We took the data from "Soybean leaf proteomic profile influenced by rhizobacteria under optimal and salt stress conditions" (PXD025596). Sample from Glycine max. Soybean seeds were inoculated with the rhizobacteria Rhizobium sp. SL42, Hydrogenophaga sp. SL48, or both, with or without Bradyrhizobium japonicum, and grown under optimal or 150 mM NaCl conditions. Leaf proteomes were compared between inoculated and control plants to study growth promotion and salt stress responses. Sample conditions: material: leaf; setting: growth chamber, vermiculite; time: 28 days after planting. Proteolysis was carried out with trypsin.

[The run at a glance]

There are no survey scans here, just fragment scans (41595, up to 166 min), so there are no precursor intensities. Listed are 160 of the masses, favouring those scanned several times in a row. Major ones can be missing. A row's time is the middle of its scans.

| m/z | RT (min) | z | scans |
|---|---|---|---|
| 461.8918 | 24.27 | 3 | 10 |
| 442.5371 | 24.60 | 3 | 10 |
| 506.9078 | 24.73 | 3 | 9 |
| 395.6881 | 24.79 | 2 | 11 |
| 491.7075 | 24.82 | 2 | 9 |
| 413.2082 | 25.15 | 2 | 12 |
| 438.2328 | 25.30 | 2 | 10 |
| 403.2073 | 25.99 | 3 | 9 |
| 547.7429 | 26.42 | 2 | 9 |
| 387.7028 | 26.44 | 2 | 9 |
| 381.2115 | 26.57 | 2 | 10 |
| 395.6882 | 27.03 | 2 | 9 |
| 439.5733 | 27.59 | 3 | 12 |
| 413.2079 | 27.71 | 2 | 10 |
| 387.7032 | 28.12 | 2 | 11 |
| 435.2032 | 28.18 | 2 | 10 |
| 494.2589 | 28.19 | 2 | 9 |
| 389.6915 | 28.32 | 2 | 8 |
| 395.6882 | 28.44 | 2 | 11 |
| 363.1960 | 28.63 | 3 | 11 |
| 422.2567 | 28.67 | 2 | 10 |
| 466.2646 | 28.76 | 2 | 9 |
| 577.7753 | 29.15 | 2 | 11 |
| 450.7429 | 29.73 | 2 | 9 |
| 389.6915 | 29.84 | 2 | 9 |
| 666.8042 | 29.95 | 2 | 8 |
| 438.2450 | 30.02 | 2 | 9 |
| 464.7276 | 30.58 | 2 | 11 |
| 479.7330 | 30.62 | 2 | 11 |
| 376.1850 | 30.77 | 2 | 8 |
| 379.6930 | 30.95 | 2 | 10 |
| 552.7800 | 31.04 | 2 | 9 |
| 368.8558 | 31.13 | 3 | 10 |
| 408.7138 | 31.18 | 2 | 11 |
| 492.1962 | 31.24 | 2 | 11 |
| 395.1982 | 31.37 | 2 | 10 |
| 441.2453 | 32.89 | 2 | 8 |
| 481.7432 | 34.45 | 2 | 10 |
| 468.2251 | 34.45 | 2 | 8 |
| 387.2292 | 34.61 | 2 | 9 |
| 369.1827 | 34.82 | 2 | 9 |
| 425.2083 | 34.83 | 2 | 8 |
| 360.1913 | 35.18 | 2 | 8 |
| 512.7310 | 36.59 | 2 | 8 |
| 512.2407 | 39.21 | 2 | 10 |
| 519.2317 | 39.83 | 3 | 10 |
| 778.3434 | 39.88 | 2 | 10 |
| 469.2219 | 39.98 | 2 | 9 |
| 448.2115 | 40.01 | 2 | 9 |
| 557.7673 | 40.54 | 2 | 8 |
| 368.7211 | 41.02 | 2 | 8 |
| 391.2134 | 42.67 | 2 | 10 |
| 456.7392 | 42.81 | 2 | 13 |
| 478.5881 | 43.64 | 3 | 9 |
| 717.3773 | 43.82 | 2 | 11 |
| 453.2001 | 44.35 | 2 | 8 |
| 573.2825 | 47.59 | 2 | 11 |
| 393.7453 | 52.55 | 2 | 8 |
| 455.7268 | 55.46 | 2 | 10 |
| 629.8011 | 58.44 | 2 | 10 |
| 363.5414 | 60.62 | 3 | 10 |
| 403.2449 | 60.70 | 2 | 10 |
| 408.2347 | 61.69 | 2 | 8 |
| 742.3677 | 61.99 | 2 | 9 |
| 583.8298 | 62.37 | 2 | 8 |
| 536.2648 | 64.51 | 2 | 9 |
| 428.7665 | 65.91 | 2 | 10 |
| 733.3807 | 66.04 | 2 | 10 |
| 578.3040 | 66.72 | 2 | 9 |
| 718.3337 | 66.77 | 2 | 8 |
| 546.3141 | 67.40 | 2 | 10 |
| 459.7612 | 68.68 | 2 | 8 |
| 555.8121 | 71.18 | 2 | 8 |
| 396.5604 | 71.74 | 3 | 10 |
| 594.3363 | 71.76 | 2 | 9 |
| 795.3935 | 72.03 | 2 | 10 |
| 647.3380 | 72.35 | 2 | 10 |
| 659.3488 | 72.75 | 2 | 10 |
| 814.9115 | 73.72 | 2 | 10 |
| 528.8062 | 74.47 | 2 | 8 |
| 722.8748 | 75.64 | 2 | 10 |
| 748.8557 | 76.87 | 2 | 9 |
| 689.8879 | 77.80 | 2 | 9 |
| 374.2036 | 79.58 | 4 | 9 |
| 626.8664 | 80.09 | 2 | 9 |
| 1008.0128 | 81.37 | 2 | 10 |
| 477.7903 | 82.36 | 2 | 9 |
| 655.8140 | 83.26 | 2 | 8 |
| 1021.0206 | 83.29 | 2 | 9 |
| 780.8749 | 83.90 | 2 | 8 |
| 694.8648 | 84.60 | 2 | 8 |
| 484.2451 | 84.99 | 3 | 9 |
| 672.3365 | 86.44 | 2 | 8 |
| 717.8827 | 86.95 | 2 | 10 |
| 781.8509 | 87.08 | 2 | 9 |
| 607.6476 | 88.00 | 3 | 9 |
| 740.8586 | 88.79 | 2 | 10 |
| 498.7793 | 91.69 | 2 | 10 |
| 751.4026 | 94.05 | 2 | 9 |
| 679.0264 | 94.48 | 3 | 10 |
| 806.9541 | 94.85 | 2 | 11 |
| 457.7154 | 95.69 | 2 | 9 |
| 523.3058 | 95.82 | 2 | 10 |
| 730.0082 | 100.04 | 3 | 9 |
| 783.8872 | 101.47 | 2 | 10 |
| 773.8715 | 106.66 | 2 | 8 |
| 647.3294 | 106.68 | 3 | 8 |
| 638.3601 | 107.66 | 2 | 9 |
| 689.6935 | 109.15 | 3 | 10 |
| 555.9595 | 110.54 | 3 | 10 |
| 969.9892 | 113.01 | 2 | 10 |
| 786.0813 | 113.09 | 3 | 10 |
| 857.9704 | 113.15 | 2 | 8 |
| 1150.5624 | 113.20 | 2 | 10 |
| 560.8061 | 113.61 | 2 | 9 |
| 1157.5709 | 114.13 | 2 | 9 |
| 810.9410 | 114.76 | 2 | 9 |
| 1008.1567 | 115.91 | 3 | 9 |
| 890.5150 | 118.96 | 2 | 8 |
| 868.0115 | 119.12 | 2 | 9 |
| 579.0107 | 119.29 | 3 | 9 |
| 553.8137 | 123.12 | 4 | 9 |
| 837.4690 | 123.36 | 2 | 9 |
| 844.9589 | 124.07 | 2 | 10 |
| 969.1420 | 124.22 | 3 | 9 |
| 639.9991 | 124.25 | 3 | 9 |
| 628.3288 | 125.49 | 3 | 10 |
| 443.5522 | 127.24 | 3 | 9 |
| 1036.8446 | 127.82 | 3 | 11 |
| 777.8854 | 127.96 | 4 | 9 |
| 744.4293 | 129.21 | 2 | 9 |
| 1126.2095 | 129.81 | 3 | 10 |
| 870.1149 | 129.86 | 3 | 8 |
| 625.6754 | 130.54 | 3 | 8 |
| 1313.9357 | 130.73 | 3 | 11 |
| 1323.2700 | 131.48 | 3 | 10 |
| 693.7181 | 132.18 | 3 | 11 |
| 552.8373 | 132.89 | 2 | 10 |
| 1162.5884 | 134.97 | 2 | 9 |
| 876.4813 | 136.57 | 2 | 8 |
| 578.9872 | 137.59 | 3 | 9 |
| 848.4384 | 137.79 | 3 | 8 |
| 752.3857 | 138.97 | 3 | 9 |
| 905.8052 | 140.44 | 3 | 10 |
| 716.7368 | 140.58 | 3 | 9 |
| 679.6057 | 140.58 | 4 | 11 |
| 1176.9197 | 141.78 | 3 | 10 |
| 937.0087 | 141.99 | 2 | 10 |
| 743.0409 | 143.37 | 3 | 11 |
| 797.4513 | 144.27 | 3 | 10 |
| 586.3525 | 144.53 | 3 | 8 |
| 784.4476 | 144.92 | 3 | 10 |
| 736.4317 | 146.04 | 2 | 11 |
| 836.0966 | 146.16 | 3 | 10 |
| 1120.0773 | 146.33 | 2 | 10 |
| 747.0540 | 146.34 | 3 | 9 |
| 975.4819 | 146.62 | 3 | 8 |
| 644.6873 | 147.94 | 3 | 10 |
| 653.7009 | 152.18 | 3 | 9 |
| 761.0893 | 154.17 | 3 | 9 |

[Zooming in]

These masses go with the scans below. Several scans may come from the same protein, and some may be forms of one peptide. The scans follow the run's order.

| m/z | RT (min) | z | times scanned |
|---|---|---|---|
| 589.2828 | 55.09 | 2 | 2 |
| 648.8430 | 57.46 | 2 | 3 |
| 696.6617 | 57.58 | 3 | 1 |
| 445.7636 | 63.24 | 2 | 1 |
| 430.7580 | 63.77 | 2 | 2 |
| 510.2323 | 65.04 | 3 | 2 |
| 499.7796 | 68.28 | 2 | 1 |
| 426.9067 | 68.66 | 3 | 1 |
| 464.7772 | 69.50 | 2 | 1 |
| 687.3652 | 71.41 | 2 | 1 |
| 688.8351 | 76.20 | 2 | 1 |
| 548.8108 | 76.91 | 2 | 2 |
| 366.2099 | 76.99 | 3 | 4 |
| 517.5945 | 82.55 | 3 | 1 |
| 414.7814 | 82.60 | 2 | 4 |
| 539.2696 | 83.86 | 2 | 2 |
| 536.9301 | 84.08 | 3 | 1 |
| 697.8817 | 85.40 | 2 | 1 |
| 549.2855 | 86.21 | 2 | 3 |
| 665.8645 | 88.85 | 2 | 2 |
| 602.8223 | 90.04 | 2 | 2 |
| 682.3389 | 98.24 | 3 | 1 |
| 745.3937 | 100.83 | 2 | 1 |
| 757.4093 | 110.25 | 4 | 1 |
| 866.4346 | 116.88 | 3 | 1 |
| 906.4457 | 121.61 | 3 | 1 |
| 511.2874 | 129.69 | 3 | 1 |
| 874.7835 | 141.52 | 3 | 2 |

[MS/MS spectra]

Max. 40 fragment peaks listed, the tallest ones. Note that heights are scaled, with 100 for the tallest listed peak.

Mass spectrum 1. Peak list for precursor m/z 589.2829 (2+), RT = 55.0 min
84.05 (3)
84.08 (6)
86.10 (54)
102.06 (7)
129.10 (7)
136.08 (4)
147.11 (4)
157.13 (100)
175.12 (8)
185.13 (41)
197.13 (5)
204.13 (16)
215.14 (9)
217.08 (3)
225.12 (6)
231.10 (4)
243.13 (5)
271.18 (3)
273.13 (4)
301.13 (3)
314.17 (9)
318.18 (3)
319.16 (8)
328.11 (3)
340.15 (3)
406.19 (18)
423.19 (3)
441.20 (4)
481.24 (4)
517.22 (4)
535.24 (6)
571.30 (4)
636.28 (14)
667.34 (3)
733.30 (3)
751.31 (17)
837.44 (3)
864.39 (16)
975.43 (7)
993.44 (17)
Best candidate: AIELDTESDGK (near certain)
Explained peaks: 157.13: a2 | 86.10: immonium L/I | 185.13: b2 | 406.19: y4 | 751.31: y7 | 993.44: y9 | 204.13: y2 | 864.39: y8 | 636.28: y6 | 314.17: b3 | 215.14: int IE-CO | 319.16: y3 | 129.10: y1-H2O | 975.43: y9-H2O | 102.06: immonium E | 535.24: y5 | 225.12: int IE-H2O | 84.08: immonium K-NH3 | 243.13: int IE | 147.11: y1 | 231.10: int TE | 517.22: y5-H2O | 733.30: y7-H2O | 84.05: immonium E-H2O | 217.08: int DT

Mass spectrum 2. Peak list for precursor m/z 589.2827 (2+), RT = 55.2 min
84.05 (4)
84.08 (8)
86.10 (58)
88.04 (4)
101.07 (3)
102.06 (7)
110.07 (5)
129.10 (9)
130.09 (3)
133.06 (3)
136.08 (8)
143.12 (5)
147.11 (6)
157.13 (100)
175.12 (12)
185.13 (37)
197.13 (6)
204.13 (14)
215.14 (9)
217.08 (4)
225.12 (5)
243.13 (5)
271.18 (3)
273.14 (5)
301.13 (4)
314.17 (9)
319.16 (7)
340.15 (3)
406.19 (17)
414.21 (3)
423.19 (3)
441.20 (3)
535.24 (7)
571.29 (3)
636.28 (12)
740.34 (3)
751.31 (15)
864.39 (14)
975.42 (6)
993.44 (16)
Same precursor as scan 1 and at about the same time. The peaks in common include scan 1's y2, y3, y4, y5, y6, y7, y8 and y9.
Best candidate: AIELDTESDGK (near certain)
Explained peaks: 157.13: a2 | 86.10: immonium L/I | 185.13: b2 | 406.19: y4 | 993.44: y9 | 751.31: y7 | 864.39: y8 | 204.13: y2 | 636.28: y6 | 129.10: y1-H2O | 215.14: int IE-CO | 314.17: b3 | 84.08: immonium K-NH3 | 319.16: y3 | 102.06: immonium E | 535.24: y5 | 975.42: y9-H2O | 147.11: y1 | 243.13: int IE | 225.12: int IE-H2O | 217.08: int DT | 88.04: immonium D | 84.05: immonium E-H2O | 130.09: y1-NH3

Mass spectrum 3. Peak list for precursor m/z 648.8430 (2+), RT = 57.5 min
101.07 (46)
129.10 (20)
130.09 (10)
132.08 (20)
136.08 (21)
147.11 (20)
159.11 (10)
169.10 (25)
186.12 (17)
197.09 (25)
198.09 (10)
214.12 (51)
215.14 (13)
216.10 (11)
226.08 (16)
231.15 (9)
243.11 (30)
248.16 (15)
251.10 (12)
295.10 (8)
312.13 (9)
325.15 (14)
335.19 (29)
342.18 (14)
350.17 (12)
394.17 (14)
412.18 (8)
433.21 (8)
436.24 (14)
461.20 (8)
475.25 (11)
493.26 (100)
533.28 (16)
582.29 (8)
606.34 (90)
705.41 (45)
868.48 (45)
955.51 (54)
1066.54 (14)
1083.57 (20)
Best candidate: VNQSYVIGTSTK (near certain)
Explained peaks: 493.26: y5 | 606.34: y6 | 955.51: y9 | 214.12: b2 | 101.07: immonium Q | 705.41: y7 | 868.48: y8 | 243.11: int NQ | 335.19: y3 | 197.09: b2-NH3 | 136.08: immonium Y | 129.10: y1-H2O | 147.11: y1 | 1083.57: y10 | 186.12: a2 | 533.28: y10-H2O++ | 248.16: y2 | 436.24: y4 | 325.15: b3-NH3 | 342.18: b3 | 1066.54: y10-NH3 | 251.10: int SY | 350.17: int SYV | 216.10: int QS | 475.25: y5-H2O | 198.09: int QS-H2O | 130.09: y1-NH3 | 412.18: b4-NH3

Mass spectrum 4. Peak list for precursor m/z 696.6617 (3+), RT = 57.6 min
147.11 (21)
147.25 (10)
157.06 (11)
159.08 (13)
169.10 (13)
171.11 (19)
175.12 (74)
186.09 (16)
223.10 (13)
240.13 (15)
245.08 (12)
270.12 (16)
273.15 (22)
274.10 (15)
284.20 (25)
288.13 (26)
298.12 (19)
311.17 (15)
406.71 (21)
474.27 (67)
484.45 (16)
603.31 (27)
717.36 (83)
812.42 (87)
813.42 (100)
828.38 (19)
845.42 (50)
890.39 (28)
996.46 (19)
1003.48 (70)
Best candidate: EWGSKPGSGGAASAQNEAIDR (very likely)
Explained peaks: 717.36: y6 | 175.12: y1 | 1003.48: y9 | 474.27: y4 | 845.42: y7 | 603.31: y5 | 288.13: a2 | 273.15: int GSK | 828.38: y7-NH3 | 298.12: b2-H2O | 996.46: b11-H2O | 186.09: int GGA | 159.08: int AS

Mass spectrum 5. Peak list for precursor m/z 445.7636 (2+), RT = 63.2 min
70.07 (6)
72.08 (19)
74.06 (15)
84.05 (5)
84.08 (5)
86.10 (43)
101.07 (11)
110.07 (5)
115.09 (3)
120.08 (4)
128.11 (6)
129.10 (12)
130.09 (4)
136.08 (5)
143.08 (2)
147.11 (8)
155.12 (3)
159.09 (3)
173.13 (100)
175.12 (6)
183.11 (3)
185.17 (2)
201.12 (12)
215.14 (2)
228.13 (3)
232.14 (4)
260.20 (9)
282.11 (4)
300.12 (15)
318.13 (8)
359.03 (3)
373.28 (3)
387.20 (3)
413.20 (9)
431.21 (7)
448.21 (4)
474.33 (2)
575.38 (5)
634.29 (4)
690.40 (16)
Best candidate: TVDTTLLK (near certain)
Explained peaks: 173.13: a2 | 86.10: immonium L/I | 72.08: immonium V | 690.40: y6 | 300.12: int DTT-H2O | 74.06: a1 | 201.12: b2 | 129.10: y1-H2O | 260.20: y2 | 147.11: y1 | 318.13: int DTT | 431.21: int DTTL | 575.38: y5 | 84.08: immonium K-NH3 | 130.09: y1-NH3 | 373.28: y3 | 183.11: b2-H2O | 215.14: int TL | 474.33: y4

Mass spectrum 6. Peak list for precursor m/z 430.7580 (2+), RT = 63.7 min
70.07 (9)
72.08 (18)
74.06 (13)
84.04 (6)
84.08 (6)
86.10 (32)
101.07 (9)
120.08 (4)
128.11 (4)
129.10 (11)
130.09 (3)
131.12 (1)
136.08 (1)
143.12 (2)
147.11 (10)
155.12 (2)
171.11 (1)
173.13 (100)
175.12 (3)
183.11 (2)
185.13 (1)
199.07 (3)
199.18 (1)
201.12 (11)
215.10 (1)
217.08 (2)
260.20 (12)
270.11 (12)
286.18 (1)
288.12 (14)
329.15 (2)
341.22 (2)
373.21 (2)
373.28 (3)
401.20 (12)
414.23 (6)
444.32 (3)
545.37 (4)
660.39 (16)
Best candidate: TVDTALLK (near certain)
Explained peaks: 173.13: a2 | 86.10: immonium L/I | 72.08: immonium V | 660.39: y6 | 288.12: int DTA | 74.06: a1 | 260.20: y2 | 270.11: int DTA-H2O | 401.20: int DTAL | 129.10: y1-H2O | 201.12: b2 | 147.11: y1 | 84.08: immonium K-NH3 | 545.37: y5 | 130.09: y1-NH3 | 373.28: y3 | 199.07: int DT-H2O | 444.32: y4 | 217.08: int DT | 183.11: b2-H2O | 286.18: int TAL | 215.10: int VD | 185.13: int AL

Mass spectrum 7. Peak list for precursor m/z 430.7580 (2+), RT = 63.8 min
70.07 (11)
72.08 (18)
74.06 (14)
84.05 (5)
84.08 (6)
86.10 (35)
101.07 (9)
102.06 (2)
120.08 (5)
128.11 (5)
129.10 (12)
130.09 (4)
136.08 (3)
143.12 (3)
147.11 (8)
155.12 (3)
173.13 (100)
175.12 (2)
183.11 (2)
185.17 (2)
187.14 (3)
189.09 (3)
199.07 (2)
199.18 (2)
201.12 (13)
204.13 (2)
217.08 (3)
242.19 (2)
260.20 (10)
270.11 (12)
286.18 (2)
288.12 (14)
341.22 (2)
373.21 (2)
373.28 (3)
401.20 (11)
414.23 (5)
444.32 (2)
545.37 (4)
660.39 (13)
Same precursor as scan 6 and at about the same time. Recurring here: that scan's b2, y1, y2, y3, y4, y5 and y6.
Best candidate: TVDTALLK (near certain)
Explained peaks: 173.13: a2 | 86.10: immonium L/I | 72.08: immonium V | 288.12: int DTA | 74.06: a1 | 660.39: y6 | 201.12: b2 | 270.11: int DTA-H2O | 129.10: y1-H2O | 401.20: int DTAL | 260.20: y2 | 147.11: y1 | 84.08: immonium K-NH3 | 545.37: y5 | 130.09: y1-NH3 | 217.08: int DT | 373.28: y3 | 189.09: int DT-CO | 199.07: int DT-H2O | 242.19: y2-H2O | 444.32: y4 | 183.11: b2-H2O | 286.18: int TAL

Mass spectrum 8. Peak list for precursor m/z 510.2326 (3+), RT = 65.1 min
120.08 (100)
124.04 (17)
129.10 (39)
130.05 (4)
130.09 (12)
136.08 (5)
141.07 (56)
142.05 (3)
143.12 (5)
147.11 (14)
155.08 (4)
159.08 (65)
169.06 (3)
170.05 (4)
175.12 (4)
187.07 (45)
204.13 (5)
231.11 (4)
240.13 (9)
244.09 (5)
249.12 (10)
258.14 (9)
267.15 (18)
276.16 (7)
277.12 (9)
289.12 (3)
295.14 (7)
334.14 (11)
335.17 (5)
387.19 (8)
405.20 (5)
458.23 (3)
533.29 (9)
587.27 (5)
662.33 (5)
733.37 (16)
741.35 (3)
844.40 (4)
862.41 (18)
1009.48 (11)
Best candidate: GEGEFFEAEKEEK (near certain)
Explained peaks: 120.08: immonium F | 159.08: a2 | 187.07: b2 | 129.10: y1-H2O | 267.15: y4++ | 862.41: y7 | 733.37: y6 | 147.11: y1 | 130.09: y1-NH3 | 1009.48: y8 | 334.14: int GEF | 249.12: int EF-CO | 533.29: y4 | 258.14: y2-H2O | 277.12: int EF | 387.19: y3-H2O | 276.16: y2 | 295.14: int FF | 662.33: y5 | 405.20: y3 | 244.09: b3 | 844.40: y7-H2O | 458.23: int EAEK | 169.06: b2-H2O

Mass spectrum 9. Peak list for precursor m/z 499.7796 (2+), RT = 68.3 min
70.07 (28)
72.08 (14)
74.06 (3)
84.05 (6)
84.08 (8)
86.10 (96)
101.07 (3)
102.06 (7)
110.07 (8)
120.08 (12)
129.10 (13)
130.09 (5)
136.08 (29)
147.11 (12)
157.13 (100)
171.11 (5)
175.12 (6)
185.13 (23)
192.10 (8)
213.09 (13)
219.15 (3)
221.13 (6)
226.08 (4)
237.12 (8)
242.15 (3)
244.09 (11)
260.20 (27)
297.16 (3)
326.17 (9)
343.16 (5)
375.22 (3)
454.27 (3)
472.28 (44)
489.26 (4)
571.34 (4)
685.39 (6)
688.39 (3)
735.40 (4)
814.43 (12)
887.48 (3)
Best candidate: AIENVPDLK (near certain)
Explained peaks: 157.13: a2 | 86.10: immonium L/I | 472.28: y4 | 70.07: immonium P | 260.20: y2 | 185.13: b2 | 72.08: immonium V | 129.10: y1-H2O | 213.09: int PD | 814.43: y7 | 147.11: y1 | 244.09: int EN | 326.17: int PDL | 84.08: immonium K-NH3 | 102.06: immonium E | 84.05: immonium E-H2O | 685.39: y6 | 343.16: int ENV | 130.09: y1-NH3 | 226.08: int EN-H2O | 571.34: y5 | 454.27: y4-H2O | 375.22: y3

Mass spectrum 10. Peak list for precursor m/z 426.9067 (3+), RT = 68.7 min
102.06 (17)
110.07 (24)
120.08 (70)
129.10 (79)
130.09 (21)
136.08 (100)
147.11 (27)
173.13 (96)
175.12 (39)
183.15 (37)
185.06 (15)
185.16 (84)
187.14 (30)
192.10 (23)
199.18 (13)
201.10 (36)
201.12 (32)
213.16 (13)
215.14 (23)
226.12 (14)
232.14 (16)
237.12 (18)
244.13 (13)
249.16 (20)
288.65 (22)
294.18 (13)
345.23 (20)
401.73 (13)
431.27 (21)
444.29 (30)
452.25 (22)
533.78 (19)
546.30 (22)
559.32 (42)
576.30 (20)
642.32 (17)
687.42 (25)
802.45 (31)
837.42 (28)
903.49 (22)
Best candidate: VLYTDKDVLGR (near certain)
Explained peaks: 136.08: immonium Y | 185.16: a2 | 559.32: y5 | 175.12: y1 | 802.45: y7 | 444.29: y4 | 687.42: y6 | 452.25: y8++ | 903.49: y8 | 345.23: y3 | 533.78: y9++ | 232.14: y2 | 213.16: b2 | 401.73: y7++

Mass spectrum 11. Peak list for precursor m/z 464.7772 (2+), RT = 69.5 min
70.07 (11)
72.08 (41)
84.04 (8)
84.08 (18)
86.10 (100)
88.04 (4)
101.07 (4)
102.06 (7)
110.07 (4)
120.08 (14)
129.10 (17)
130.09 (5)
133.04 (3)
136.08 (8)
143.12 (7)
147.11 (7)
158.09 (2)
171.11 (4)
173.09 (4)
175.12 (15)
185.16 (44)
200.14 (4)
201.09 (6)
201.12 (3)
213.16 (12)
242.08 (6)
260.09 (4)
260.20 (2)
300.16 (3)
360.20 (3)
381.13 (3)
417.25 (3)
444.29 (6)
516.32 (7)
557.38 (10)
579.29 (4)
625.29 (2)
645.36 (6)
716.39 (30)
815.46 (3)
Best candidate: LVAEVLER (near certain)
Explained peaks: 86.10: immonium L/I | 185.16: a2 | 72.08: immonium V | 716.39: y6 | 175.12: y1 | 213.16: b2 | 84.04: immonium E-H2O | 516.32: y4 | 143.12: int VA-CO | 102.06: immonium E | 201.09: int AE | 645.36: y5 | 171.11: int VA | 173.09: int AE-CO | 300.16: int VAE | 815.46: y7 | 417.25: y3 | 158.09: y1-NH3

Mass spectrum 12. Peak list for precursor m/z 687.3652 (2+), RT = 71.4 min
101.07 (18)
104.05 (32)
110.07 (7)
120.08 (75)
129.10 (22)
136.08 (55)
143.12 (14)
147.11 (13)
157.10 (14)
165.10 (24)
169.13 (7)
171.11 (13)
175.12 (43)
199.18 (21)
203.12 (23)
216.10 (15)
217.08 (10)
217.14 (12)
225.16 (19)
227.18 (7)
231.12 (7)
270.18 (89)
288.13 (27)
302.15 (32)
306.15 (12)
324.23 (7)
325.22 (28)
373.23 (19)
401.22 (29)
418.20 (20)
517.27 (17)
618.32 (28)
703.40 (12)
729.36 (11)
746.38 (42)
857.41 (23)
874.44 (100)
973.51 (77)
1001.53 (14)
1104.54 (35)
Best candidate: VGLMVQQTVNER (near certain)
Explained peaks: 874.44: y7 | 270.18: b3 | 973.51: y8 | 175.12: y1 | 746.38: y6 | 1104.54: y9 | 104.05: immonium M | 302.15: int GLM | 401.22: b4 | 618.32: y5 | 203.12: int MV-CO | 857.41: y7-NH3 | 129.10: a2 | 418.20: y3 | 373.23: a4 | 101.07: immonium Q | 517.27: y4 | 143.12: int GL-CO | 157.10: b2 | 171.11: int GL | 231.12: int MV

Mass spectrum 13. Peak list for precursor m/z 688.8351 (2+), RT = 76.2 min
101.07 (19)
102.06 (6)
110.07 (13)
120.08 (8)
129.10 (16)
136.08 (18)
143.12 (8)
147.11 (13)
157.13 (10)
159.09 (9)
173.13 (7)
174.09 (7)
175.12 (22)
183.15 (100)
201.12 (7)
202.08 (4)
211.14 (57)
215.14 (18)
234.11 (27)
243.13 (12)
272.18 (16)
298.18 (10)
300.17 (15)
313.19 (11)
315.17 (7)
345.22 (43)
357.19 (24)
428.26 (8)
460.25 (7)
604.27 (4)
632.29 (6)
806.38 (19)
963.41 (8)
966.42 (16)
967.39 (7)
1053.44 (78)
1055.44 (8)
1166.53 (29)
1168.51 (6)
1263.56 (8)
Best candidate: IPISC(+57.02)SC(+57.02)VDGIR (near certain)
Explained peaks: 183.15: a2 | 1053.44: y9 | 211.14: b2 | 345.22: y3 | 1166.53: y10 | 175.12: y1 | 806.38: y7 | 966.42: y8 | 298.18: int PIS | 1263.56: y11 | 460.25: y4 | 201.12: int IS | 173.13: int IS-CO | 632.29: y11++

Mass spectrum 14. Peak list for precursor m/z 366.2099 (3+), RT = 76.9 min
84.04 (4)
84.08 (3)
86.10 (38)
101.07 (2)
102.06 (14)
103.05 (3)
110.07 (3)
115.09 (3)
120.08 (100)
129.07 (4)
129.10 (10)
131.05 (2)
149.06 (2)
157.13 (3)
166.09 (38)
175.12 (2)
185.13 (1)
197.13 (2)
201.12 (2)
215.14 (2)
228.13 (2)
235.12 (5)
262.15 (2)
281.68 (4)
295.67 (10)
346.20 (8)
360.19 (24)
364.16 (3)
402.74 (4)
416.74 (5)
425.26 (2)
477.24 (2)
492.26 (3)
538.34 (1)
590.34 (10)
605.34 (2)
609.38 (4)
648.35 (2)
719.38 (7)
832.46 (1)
Best candidate: AGVKPHELVF (near certain)
Explained peaks: 120.08: immonium F | 86.10: immonium L/I | 166.09: y1 | 360.19: b7++ | 102.06: immonium E | 590.34: b6 | 295.67: b6++ | 719.38: b7 | 235.12: int PH | 416.74: b8++ | 84.04: immonium E-H2O | 129.07: b2 | 110.07: immonium H | 364.16: int PHE | 492.26: int KPHE | 84.08: immonium K-NH3 | 477.24: int PHEL | 101.07: a2 | 228.13: b3 | 832.46: b8

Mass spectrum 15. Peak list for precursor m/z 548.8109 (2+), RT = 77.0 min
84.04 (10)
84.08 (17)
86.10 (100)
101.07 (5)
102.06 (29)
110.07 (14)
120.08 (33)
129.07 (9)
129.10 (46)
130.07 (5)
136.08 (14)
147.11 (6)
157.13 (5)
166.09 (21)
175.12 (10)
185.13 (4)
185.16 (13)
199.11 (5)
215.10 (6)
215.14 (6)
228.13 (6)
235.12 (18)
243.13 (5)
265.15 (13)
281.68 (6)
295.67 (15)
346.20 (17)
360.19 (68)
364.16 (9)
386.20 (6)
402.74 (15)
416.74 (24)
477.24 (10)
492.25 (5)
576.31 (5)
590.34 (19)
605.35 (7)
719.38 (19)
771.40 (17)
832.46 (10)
Same neutral mass as scan 14, in a different charge state and at about the same time. Shared peaks include scan 14's b3, b6, b6++, b7, b7++, b8, b8++ and y1.
Best candidate: AGVKPHELVF (near certain)
Explained peaks: 86.10: immonium L/I | 360.19: b7++ | 120.08: immonium F | 102.06: immonium E | 416.74: b8++ | 166.09: y1 | 719.38: b7 | 590.34: b6 | 235.12: int PH | 84.08: immonium K-NH3 | 295.67: b6++ | 110.07: immonium H | 265.15: y2 | 477.24: int PHEL | 84.04: immonium E-H2O | 832.46: b8 | 129.07: b2 | 364.16: int PHE | 215.14: int EL-CO | 228.13: b3 | 243.13: int EL | 101.07: a2 | 492.25: int KPHE | 576.31: int PHELV

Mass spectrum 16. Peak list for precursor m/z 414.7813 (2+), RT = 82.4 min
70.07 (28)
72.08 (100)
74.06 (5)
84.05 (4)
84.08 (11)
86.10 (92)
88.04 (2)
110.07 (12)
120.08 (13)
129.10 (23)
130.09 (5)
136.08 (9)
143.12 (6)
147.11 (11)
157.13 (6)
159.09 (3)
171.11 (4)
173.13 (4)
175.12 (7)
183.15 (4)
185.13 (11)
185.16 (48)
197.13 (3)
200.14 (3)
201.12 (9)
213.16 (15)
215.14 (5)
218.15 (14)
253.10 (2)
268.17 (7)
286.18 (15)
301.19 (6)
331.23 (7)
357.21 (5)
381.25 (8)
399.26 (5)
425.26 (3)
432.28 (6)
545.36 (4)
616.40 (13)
Best candidate: VLALTLAK (near certain)
Explained peaks: 72.08: immonium V | 86.10: immonium L/I | 185.16: a2 | 129.10: y1-H2O | 213.16: b2 | 286.18: int ALT | 218.15: y2 | 616.40: y6 | 147.11: y1 | 84.08: immonium K-NH3 | 185.13: int LA | 201.12: y2-NH3 | 268.17: int ALT-H2O | 331.23: y3 | 432.28: y4 | 157.13: int LA-CO | 130.09: y1-NH3 | 215.14: int LT | 399.26: int LALT | 74.06: immonium T | 545.36: y5 | 197.13: int LT-H2O | 200.14: y2-H2O

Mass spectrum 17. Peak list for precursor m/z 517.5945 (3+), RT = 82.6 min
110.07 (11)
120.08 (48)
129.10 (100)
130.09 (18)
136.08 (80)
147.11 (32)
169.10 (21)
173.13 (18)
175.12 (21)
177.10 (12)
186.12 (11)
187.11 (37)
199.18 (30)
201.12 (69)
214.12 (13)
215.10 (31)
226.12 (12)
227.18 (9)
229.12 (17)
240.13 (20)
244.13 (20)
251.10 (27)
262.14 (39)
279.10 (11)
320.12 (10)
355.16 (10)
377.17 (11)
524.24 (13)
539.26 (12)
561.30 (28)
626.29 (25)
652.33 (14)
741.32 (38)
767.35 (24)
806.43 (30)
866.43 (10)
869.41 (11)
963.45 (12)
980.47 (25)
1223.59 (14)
Best candidate: VDISGVNVDKFDDK (near certain)
Explained peaks: 129.10: y1-H2O | 120.08: immonium F | 262.14: y2 | 187.11: a2 | 147.11: y1 | 215.10: b2 | 980.47: y8 | 767.35: y6 | 244.13: y2-H2O | 130.09: y1-NH3 | 652.33: y5 | 1223.59: y11 | 524.24: y4 | 963.45: y8-NH3 | 377.17: y3 | 866.43: y7

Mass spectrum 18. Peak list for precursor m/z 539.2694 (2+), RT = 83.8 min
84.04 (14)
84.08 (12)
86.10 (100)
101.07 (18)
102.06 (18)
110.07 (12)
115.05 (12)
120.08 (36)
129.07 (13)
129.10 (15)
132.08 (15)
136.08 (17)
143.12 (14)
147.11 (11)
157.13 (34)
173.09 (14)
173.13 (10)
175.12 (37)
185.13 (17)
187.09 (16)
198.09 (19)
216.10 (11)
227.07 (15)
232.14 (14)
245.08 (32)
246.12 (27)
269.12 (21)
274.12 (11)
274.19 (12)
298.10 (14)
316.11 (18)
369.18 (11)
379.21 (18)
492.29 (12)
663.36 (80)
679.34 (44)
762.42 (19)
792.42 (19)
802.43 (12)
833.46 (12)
Best candidate: EDAVGNIFGR (near certain)
Explained peaks: 86.10: immonium L/I | 663.36: y6 | 175.12: y1 | 120.08: immonium F | 245.08: b2 | 762.42: y7 | 379.21: y3 | 102.06: a1 | 316.11: b3 | 227.07: b2-H2O | 84.04: immonium E-H2O | 298.10: b3-H2O | 232.14: y2 | 833.46: y8 | 492.29: y4

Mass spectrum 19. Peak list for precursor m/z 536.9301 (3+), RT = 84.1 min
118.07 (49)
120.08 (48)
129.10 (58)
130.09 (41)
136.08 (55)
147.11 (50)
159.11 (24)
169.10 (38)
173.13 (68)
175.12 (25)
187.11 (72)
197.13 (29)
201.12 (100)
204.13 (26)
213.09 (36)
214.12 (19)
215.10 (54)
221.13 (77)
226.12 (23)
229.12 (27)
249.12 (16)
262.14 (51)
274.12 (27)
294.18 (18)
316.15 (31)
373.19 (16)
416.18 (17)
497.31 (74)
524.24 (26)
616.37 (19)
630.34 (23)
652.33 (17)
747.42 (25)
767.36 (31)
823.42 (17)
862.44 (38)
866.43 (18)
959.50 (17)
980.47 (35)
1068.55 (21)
Best candidate: VDISDVNVDKFDDK (near certain)
Explained peaks: 187.11: a2 | 129.10: y1-H2O | 215.10: b2 | 262.14: y2 | 147.11: y1 | 120.08: immonium F | 130.09: y1-NH3 | 980.47: y8 | 316.15: int DIS | 767.36: y6 | 524.24: y4 | 866.43: y7 | 416.18: int SDVN | 652.33: y5
Probably co-isolated: IPDMTIINR, charge 2, m/z 536.79; its peaks: 175.12: y1 | 616.37: y5 | 747.42: y6 | 862.44: y7 | 959.50: y8

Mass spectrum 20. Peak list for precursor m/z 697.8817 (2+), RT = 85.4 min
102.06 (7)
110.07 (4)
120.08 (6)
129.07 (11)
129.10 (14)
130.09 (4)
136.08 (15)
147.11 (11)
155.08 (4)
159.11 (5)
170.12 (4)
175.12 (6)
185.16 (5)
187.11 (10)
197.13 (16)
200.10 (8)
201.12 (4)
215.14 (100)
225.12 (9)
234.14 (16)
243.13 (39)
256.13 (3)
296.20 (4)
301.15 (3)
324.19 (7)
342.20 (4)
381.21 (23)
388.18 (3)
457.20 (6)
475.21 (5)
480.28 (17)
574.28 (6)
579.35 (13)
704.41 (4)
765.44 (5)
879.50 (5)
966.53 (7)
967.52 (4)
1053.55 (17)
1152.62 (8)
Best candidate: EIVSSNSVVVFSK (near certain)
Explained peaks: 215.14: a2 | 243.13: b2 | 381.21: y3 | 480.28: y4 | 1053.55: y10 | 234.14: y2 | 129.10: y1-H2O | 579.35: y5 | 147.11: y1 | 187.11: int VS | 225.12: b2-H2O | 1152.62: y11 | 966.53: y9 | 324.19: b3-H2O | 102.06: a1 | 120.08: immonium F | 159.11: int VS-CO | 879.50: y8 | 765.44: y7 | 130.09: y1-NH3 | 342.20: b3 | 301.15: int NSV | 388.18: int VSSN

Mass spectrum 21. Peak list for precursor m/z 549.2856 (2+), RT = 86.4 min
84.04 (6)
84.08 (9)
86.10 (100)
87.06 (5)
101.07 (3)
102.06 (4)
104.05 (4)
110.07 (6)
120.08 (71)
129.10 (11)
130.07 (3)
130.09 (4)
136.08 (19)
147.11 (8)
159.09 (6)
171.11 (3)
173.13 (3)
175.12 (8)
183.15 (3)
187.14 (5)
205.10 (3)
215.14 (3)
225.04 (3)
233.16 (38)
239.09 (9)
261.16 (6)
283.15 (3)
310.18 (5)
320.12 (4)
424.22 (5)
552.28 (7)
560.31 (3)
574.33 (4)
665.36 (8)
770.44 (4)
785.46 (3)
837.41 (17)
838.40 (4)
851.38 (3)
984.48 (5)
Best candidate: LFGDLGANYK (near certain)
Explained peaks: 86.10: immonium L/I | 120.08: immonium F | 233.16: a2 | 136.08: immonium Y | 837.41: y8 | 129.10: y1-H2O | 84.08: immonium K-NH3 | 147.11: y1 | 665.36: y6 | 552.28: y5 | 261.16: b2 | 424.22: y3 | 984.48: y9 | 310.18: y2 | 87.06: immonium N | 130.09: y1-NH3 | 320.12: int FGD | 171.11: int LG | 205.10: int FG

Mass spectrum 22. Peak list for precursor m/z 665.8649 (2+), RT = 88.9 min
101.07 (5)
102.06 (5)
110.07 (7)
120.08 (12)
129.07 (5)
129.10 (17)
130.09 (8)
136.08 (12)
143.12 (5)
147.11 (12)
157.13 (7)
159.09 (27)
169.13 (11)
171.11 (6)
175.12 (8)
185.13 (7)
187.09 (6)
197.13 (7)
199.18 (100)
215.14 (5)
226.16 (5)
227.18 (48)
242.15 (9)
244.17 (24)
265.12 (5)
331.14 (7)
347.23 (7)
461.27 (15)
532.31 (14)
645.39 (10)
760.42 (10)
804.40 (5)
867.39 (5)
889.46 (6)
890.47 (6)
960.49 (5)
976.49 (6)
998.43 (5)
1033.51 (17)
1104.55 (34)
Best candidate: LLAGSEDLANSLK (near certain)
Explained peaks: 199.18: a2 | 227.18: b2 | 1104.55: y11 | 1033.51: y10 | 129.10: y1-H2O | 461.27: y4 | 532.31: y5 | 147.11: y1 | 645.39: y6 | 760.42: y7 | 242.15: int LAG | 130.09: y1-NH3 | 157.13: int LA-CO | 347.23: y3 | 185.13: int LA | 976.49: y9 | 890.47: y8 iso1 | 889.46: y8 | 102.06: immonium E | 101.07: int AG-CO | 129.07: int AG

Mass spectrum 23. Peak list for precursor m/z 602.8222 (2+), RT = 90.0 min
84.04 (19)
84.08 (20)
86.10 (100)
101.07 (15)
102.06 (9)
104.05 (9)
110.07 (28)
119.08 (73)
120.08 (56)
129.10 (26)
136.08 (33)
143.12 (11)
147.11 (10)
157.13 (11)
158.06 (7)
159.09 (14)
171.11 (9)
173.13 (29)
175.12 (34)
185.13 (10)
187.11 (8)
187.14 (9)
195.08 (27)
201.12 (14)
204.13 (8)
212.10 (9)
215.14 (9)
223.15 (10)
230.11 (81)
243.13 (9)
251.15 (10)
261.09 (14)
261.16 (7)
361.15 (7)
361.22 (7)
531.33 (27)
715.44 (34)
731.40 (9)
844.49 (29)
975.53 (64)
Best candidate: TQMELAGLSVR (near certain)
Explained peaks: 86.10: immonium L/I | 230.11: b2 | 975.53: y9 | 715.44: y7 | 175.12: y1 | 173.13: int LS-CO | 844.49: y8 | 531.33: y5 | 84.04: immonium E-H2O | 101.07: immonium Q | 201.12: int LS | 261.09: int ME | 157.13: int LA-CO | 143.12: int GL-CO | 185.13: int LA | 215.14: int EL-CO | 212.10: b2-H2O | 102.06: immonium E | 171.11: int GL | 104.05: immonium M | 243.13: int EL | 187.11: int SV | 361.15: b3 | 361.22: y3

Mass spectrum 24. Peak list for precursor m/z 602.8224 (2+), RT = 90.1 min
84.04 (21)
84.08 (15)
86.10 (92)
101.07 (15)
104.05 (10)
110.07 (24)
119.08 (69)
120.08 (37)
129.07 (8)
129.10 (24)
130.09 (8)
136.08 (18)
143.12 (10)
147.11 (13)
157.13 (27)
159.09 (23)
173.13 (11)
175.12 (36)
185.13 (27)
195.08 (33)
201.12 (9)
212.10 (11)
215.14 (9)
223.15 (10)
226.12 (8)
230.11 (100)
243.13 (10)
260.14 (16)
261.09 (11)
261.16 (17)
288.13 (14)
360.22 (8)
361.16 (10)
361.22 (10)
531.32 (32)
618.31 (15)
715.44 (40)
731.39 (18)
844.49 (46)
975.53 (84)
The same precursor as scan 23 and at about the same time. The peaks in common include that scan's b2, b3, y1, y5, y7, y8 and y9.
Best candidate: TQMELAGLSVR (near certain)
Explained peaks: 230.11: b2 | 86.10: immonium L/I | 975.53: y9 | 844.49: y8 | 715.44: y7 | 175.12: y1 | 531.32: y5 | 157.13: int LA-CO | 185.13: int LA | 84.04: immonium E-H2O | 101.07: immonium Q | 173.13: int LS-CO | 261.09: int ME | 212.10: b2-H2O | 243.13: int EL | 361.16: b3 | 104.05: immonium M | 215.14: int EL-CO | 201.12: int LS | 129.07: int AG

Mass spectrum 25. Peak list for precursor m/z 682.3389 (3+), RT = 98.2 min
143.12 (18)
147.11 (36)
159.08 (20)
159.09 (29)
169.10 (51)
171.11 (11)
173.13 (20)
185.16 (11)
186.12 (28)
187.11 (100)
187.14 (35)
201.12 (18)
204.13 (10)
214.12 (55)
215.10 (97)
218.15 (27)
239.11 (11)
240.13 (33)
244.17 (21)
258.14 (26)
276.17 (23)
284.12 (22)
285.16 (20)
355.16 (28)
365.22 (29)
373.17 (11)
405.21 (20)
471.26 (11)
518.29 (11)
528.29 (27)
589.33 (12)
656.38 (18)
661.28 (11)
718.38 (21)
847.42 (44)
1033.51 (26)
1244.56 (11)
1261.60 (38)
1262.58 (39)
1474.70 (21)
Best candidate: VDVSAVNVNNFDDKYFAK (near certain)
Explained peaks: 187.11: a2 | 215.10: b2 | 214.12: int VN | 1261.60: y10 | 147.11: y1 | 240.13: int VSA-H2O | 365.22: y3 | 186.12: int VN-CO | 528.29: y4 | 218.15: y2 | 258.14: int VSA | 1033.51: y8 | 1474.70: y12 | 159.08: int SA | 285.16: int AVN | 201.12: y2-NH3 | 656.38: y5 | 143.12: int AV-CO | 1244.56: y10-NH3 | 373.17: int DVSA | 171.11: int AV

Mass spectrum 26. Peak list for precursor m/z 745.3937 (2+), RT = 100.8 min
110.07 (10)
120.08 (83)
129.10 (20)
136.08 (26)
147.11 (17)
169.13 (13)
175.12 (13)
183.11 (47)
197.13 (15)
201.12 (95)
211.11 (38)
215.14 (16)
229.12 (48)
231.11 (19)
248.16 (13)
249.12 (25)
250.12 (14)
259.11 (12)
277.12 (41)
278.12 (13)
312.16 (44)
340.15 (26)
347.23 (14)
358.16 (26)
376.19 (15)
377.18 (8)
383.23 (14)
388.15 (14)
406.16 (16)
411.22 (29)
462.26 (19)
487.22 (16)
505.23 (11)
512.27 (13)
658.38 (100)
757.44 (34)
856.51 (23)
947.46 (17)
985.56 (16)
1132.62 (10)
Best candidate: EVEFEVVPVDVTK (near certain)
Explained peaks: 658.38: y6 | 201.12: a2 | 120.08: immonium F | 229.12: b2 | 312.16: int PVD | 277.12: int EF | 211.11: b2-H2O | 757.44: y7 | 411.22: int VPVD | 340.15: b3-H2O | 358.16: b3 | 249.12: int EF-CO | 856.51: y8 | 129.10: y1-H2O | 462.26: y4 | 147.11: y1 | 406.16: int EFE | 985.56: y9 | 487.22: b4-H2O | 376.19: int VEF | 197.13: int VP | 388.15: int EFE-H2O | 347.23: y3 | 248.16: y2 | 512.27: int PVDVT | 169.13: int VP-CO | 259.11: int EF-H2O | 505.23: b4 | 1132.62: y10

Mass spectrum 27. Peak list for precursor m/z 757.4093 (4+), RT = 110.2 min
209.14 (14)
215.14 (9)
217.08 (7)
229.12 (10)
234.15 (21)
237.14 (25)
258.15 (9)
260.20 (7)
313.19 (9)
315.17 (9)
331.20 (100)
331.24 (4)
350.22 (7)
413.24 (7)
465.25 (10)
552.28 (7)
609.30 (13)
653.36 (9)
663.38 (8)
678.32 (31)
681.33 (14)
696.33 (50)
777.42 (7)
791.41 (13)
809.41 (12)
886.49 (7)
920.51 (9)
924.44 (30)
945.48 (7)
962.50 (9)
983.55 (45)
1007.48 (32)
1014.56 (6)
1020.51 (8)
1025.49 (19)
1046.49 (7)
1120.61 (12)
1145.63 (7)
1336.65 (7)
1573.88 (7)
Best candidate: HVLDSGSIDTVGTVGILELHPGAINSIPSK (very likely)
Explained peaks: 331.20: y3 | 696.33: b7 | 983.55: y10 | 1007.48: b10-H2O | 678.32: b7-H2O | 924.44: b9 | 237.14: b2 | 234.15: y2 | 1025.49: b10 | 209.14: a2 | 609.30: b6 | 791.41: b8-H2O | 1120.61: y11 | 809.41: b8 | 465.25: b4 | 229.12: int LD | 313.19: y3-H2O | 258.15: int GSI | 315.17: int INS | 552.28: b5 | 350.22: b3 | 886.49: y9 | 413.24: int GILE | 217.08: int DT

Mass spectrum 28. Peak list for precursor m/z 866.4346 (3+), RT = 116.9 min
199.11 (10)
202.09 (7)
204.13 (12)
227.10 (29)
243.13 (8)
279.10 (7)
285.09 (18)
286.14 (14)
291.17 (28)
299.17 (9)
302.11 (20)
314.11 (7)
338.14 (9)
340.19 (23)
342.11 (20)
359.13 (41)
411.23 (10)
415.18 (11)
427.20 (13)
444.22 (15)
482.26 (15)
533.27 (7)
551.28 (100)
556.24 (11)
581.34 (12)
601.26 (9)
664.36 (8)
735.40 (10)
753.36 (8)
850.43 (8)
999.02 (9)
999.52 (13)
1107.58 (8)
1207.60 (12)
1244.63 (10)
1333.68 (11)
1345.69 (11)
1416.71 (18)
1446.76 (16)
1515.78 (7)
Best candidate: WDGLEPELAAVATGSHIDAIPYSGK (near certain)
Explained peaks: 551.28: y5 | 359.13: b3 | 227.10: int EP | 291.17: y3 | 340.19: int LEP | 302.11: b2 | 1416.71: y14 | 482.26: y9++ | 286.14: int DGL | 999.52: y20++ iso1 | 204.13: y2 | 415.18: int DGLE | 1345.69: y13 | 1244.63: y12 | 199.11: int EP-CO | 735.40: y7 | 999.02: y20++ | 601.26: b5 | 850.43: y8 | 243.13: int LE | 664.36: y6 | 533.27: y5-H2O | 1515.78: y15

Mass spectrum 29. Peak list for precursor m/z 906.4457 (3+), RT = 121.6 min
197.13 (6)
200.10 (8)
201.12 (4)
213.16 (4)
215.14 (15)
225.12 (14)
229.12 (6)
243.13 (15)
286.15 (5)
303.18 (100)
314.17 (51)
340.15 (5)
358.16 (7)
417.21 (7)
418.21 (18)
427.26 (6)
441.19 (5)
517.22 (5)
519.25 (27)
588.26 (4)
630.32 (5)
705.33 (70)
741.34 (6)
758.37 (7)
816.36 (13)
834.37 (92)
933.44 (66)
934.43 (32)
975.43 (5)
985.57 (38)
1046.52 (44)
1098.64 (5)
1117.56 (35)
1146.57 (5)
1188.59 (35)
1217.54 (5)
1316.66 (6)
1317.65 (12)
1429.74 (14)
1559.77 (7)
Best candidate: AIELDTESDGKELQAALVEWTDQR (near certain)
Explained peaks: 303.18: y2 | 834.37: y6 | 705.33: y5 | 933.44: y7 | 314.17: b3 | 1046.52: y8 | 1117.56: y9 | 1188.59: y10 | 519.25: y4 | 418.21: y3 | 215.14: int IE-CO | 243.13: int IE | 225.12: int IE-H2O | 1429.74: y12 | 816.36: y6-H2O | 200.10: int QA | 358.16: int ELD | 229.12: int LD | 427.26: b4 | 1316.66: y11 | 286.15: y2-NH3 | 340.15: int ELD-H2O | 201.12: int LD-CO | 213.16: int LV

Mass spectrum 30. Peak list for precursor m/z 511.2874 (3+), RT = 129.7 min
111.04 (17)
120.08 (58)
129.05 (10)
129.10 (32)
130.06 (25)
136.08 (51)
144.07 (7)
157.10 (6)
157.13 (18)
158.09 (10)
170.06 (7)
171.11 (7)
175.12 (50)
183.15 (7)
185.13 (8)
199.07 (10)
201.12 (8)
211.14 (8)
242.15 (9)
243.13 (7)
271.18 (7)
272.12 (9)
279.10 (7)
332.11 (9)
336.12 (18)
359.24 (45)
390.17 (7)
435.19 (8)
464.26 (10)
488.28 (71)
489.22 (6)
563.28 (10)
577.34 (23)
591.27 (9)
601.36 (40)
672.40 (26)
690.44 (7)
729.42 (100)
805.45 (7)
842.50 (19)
Best candidate: YDGVVGVLGAIEAIR (near certain)
Explained peaks: 729.42: y7 | 488.28: y4 | 136.08: immonium Y | 175.12: y1 | 359.24: y3 | 601.36: y5 | 129.10: int GV-CO | 672.40: y6 | 842.50: y8 | 157.13: int AI-CO | 336.12: b3 | 563.28: a6 | 158.09: y1-NH3 | 242.15: int LGA | 272.12: int DGV | 591.27: b6 | 435.19: b4 | 185.13: int AI | 279.10: b2 | 271.18: y2-NH3 | 171.11: int LG | 243.13: int IE | 157.10: int GV

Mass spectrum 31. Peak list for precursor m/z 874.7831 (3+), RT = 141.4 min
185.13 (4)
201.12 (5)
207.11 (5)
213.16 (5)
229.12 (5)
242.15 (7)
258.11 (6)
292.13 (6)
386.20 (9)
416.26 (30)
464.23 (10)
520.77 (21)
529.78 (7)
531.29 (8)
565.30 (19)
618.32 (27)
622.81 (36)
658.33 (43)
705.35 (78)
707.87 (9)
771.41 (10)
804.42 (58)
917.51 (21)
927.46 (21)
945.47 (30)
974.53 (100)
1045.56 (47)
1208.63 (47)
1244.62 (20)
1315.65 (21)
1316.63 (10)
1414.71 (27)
Best candidate: TRPSDTLSSIADAVYAGLVSSDQLR (near certain)
Explained peaks: 974.53: y9 | 705.35: y6 | 804.42: y7 | 1208.63: y11 | 1045.56: y10 | 658.33: b13++ | 622.81: b12++ | 945.47: b9 | 416.26: y3 | 1414.71: b14 | 618.32: y5 | 1315.65: b13 | 917.51: y8 | 520.77: b10-H2O++ | 927.46: b9-H2O | 1244.62: b12 | 565.30: b11++ | 464.23: b9-H2O++ | 771.41: b7 | 707.87: b14++ | 386.20: b7++ | 531.29: y4 | 529.78: b10++ | 242.15: int QL | 258.11: int ADA | 292.13: int YAG | 201.12: int LS | 213.16: int LV | 185.13: int IA

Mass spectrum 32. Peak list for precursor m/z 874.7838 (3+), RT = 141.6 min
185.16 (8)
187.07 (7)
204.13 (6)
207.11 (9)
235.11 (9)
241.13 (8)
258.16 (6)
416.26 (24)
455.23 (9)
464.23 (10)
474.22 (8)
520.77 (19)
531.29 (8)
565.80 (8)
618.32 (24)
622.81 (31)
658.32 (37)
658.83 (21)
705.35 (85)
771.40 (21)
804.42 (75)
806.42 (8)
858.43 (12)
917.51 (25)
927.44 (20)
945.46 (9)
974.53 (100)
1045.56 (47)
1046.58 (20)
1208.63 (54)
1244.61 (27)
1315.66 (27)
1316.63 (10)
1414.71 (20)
Same precursor as scan 31 and at about the same time. Recurring here: that scan's y4, y5, y6, y7, y8, y9, y10 and y11.
Best candidate: TRPSDTLSSIADAVYAGLVSSDQLR (near certain)
Explained peaks: 974.53: y9 | 705.35: y6 | 804.42: y7 | 1208.63: y11 | 1045.56: y10 | 658.32: b6 | 622.81: b12++ | 1244.61: b12 | 1315.66: b13 | 917.51: y8 | 618.32: y5 | 416.26: y3 | 771.40: b7 | 927.44: b9-H2O | 1414.71: b14 | 520.77: b10-H2O++ | 858.43: b8 | 464.23: b9-H2O++ | 207.11: int YA-CO | 945.46: b9 | 235.11: int YA | 531.29: y4 | 241.13: b2-NH3 | 187.07: int AD | 258.16: b2

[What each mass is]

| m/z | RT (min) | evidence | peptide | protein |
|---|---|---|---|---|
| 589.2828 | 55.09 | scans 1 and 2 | AIELDTESDGK | Glutaredoxin (C6SVF6) |
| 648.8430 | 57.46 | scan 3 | VNQSYVIGTSTK | Large ribosomal subunit protein uL6 N-terminal domain-containing protein (I1MJL6) |
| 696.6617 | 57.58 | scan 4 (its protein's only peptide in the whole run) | EWGSKPGSGGAASAQNEAIDR | Matrin-type domain-containing protein (I1M5W5) (rests on one peptide) |
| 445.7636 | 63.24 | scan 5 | TVDTTLLK | Large ribosomal subunit protein uL6 N-terminal domain-containing protein (I1MJL6) |
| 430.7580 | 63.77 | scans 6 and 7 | TVDTALLK | a variant or close relative of Large ribosomal subunit protein uL6 N-terminal domain-containing protein (I1MJL6) |
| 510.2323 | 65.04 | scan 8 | GEGEFFEAEKEEK | Large ribosomal subunit protein uL6 N-terminal domain-containing protein (I1MJL6) |
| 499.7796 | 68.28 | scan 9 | AIENVPDLK | Large ribosomal subunit protein uL6 N-terminal domain-containing protein (I1MJL6) |
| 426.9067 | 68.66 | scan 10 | VLYTDKDVLGR | Ureidoglycolate hydrolase (I1LC96) |
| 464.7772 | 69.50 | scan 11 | LVAEVLER | TP55 |
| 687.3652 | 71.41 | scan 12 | VGLMVQQTVNER | TP55 |
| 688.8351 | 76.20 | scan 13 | IPISC(+57.02)SC(+57.02)VDGIR | LysM domain-containing protein (I1JZ72) |
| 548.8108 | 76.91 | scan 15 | AGVKPHELVF | Large ribosomal subunit protein uL6 N-terminal domain-containing protein (I1MJL6) |
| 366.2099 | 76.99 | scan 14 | AGVKPHELVF | Large ribosomal subunit protein uL6 N-terminal domain-containing protein (I1MJL6) |
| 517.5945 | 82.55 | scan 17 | VDISGVNVDKFDDK | Large ribosomal subunit protein uL6 N-terminal domain-containing protein (I1MJL6) |
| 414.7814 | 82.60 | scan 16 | VLALTLAK | Ureidoglycolate hydrolase (I1LC96) |
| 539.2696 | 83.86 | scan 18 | EDAVGNIFGR | Ureidoglycolate hydrolase (I1LC96) |
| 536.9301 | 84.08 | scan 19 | VDISDVNVDKFDDK | a variant or close relative of Large ribosomal subunit protein uL6 N-terminal domain-containing protein (I1MJL6) |
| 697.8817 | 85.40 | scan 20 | EIVSSNSVVVFSK | Glutaredoxin (C6SVF6) |
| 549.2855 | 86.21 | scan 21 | LFGDLGANYK | Glutaredoxin (C6SVF6) |
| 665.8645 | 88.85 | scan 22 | LLAGSEDLANSLK | Ureidoglycolate hydrolase (I1LC96) |
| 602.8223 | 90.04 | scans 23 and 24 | TQMELAGLSVR | Ureidoglycolate hydrolase (I1LC96) |
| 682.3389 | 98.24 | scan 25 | VDVSAVNVNNFDDKYFAK | a variant or close relative of Large ribosomal subunit protein uL6 N-terminal domain-containing protein (I1MJL6) |
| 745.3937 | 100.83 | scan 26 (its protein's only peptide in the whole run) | EVEFEVVPVDVTK | GSTF10 (rests on one peptide) |
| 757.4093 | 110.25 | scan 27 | HVLDSGSIDTVGTVGILELHPGAINSIPSK | Ureidoglycolate hydrolase (I1LC96) |
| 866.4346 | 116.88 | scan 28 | WDGLEPELAAVATGSHIDAIPYSGK | Ureidoglycolate hydrolase (I1LC96) |
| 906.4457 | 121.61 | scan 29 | AIELDTESDGKELQAALVEWTDQR | Glutaredoxin (C6SVF6) |
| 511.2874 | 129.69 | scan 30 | YDGVVGVLGAIEAIR | Ureidoglycolate hydrolase (I1LC96) |
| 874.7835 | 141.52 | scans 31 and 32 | TRPSDTLSSIADAVYAGLVSSDQLR | LysM domain-containing protein (I1JZ72) |

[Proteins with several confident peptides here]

- Scans 1, 2, 20, 21 and 29: 4 peptides of Glutaredoxin (LOC100305517, C6SVF6). These scans cover residues 8-20 and 32-65 of its 107 residues.
- Scans 3, 5, 6, 7, 8, 9, 14, 15, 17, 19 and 25: 9 peptides of Large ribosomal subunit protein uL6 N-terminal domain-containing protein (LOC100784101, I1MJL6) or of its close relatives.
- Scans 10, 16, 18, 22, 23, 24, 27, 28 and 30: 8 peptides of Ureidoglycolate hydrolase (LOC100797579, I1LC96). These scans cover residues 77-87, 92-152, 187-199, 304-333 and 453-460 of its 464 residues.
- Scans 11 and 12: 2 peptides of Aldehyde dehydrogenase family 7 member A1 (TP55, Q84P31). These scans cover residues 204-211 and 249-260 of its 510 residues.
- Scans 13, 31 and 32: 2 peptides of LysM domain-containing protein (LOC100808966, I1JZ72). These scans cover residues 90-101 and 110-134 of its 417 residues.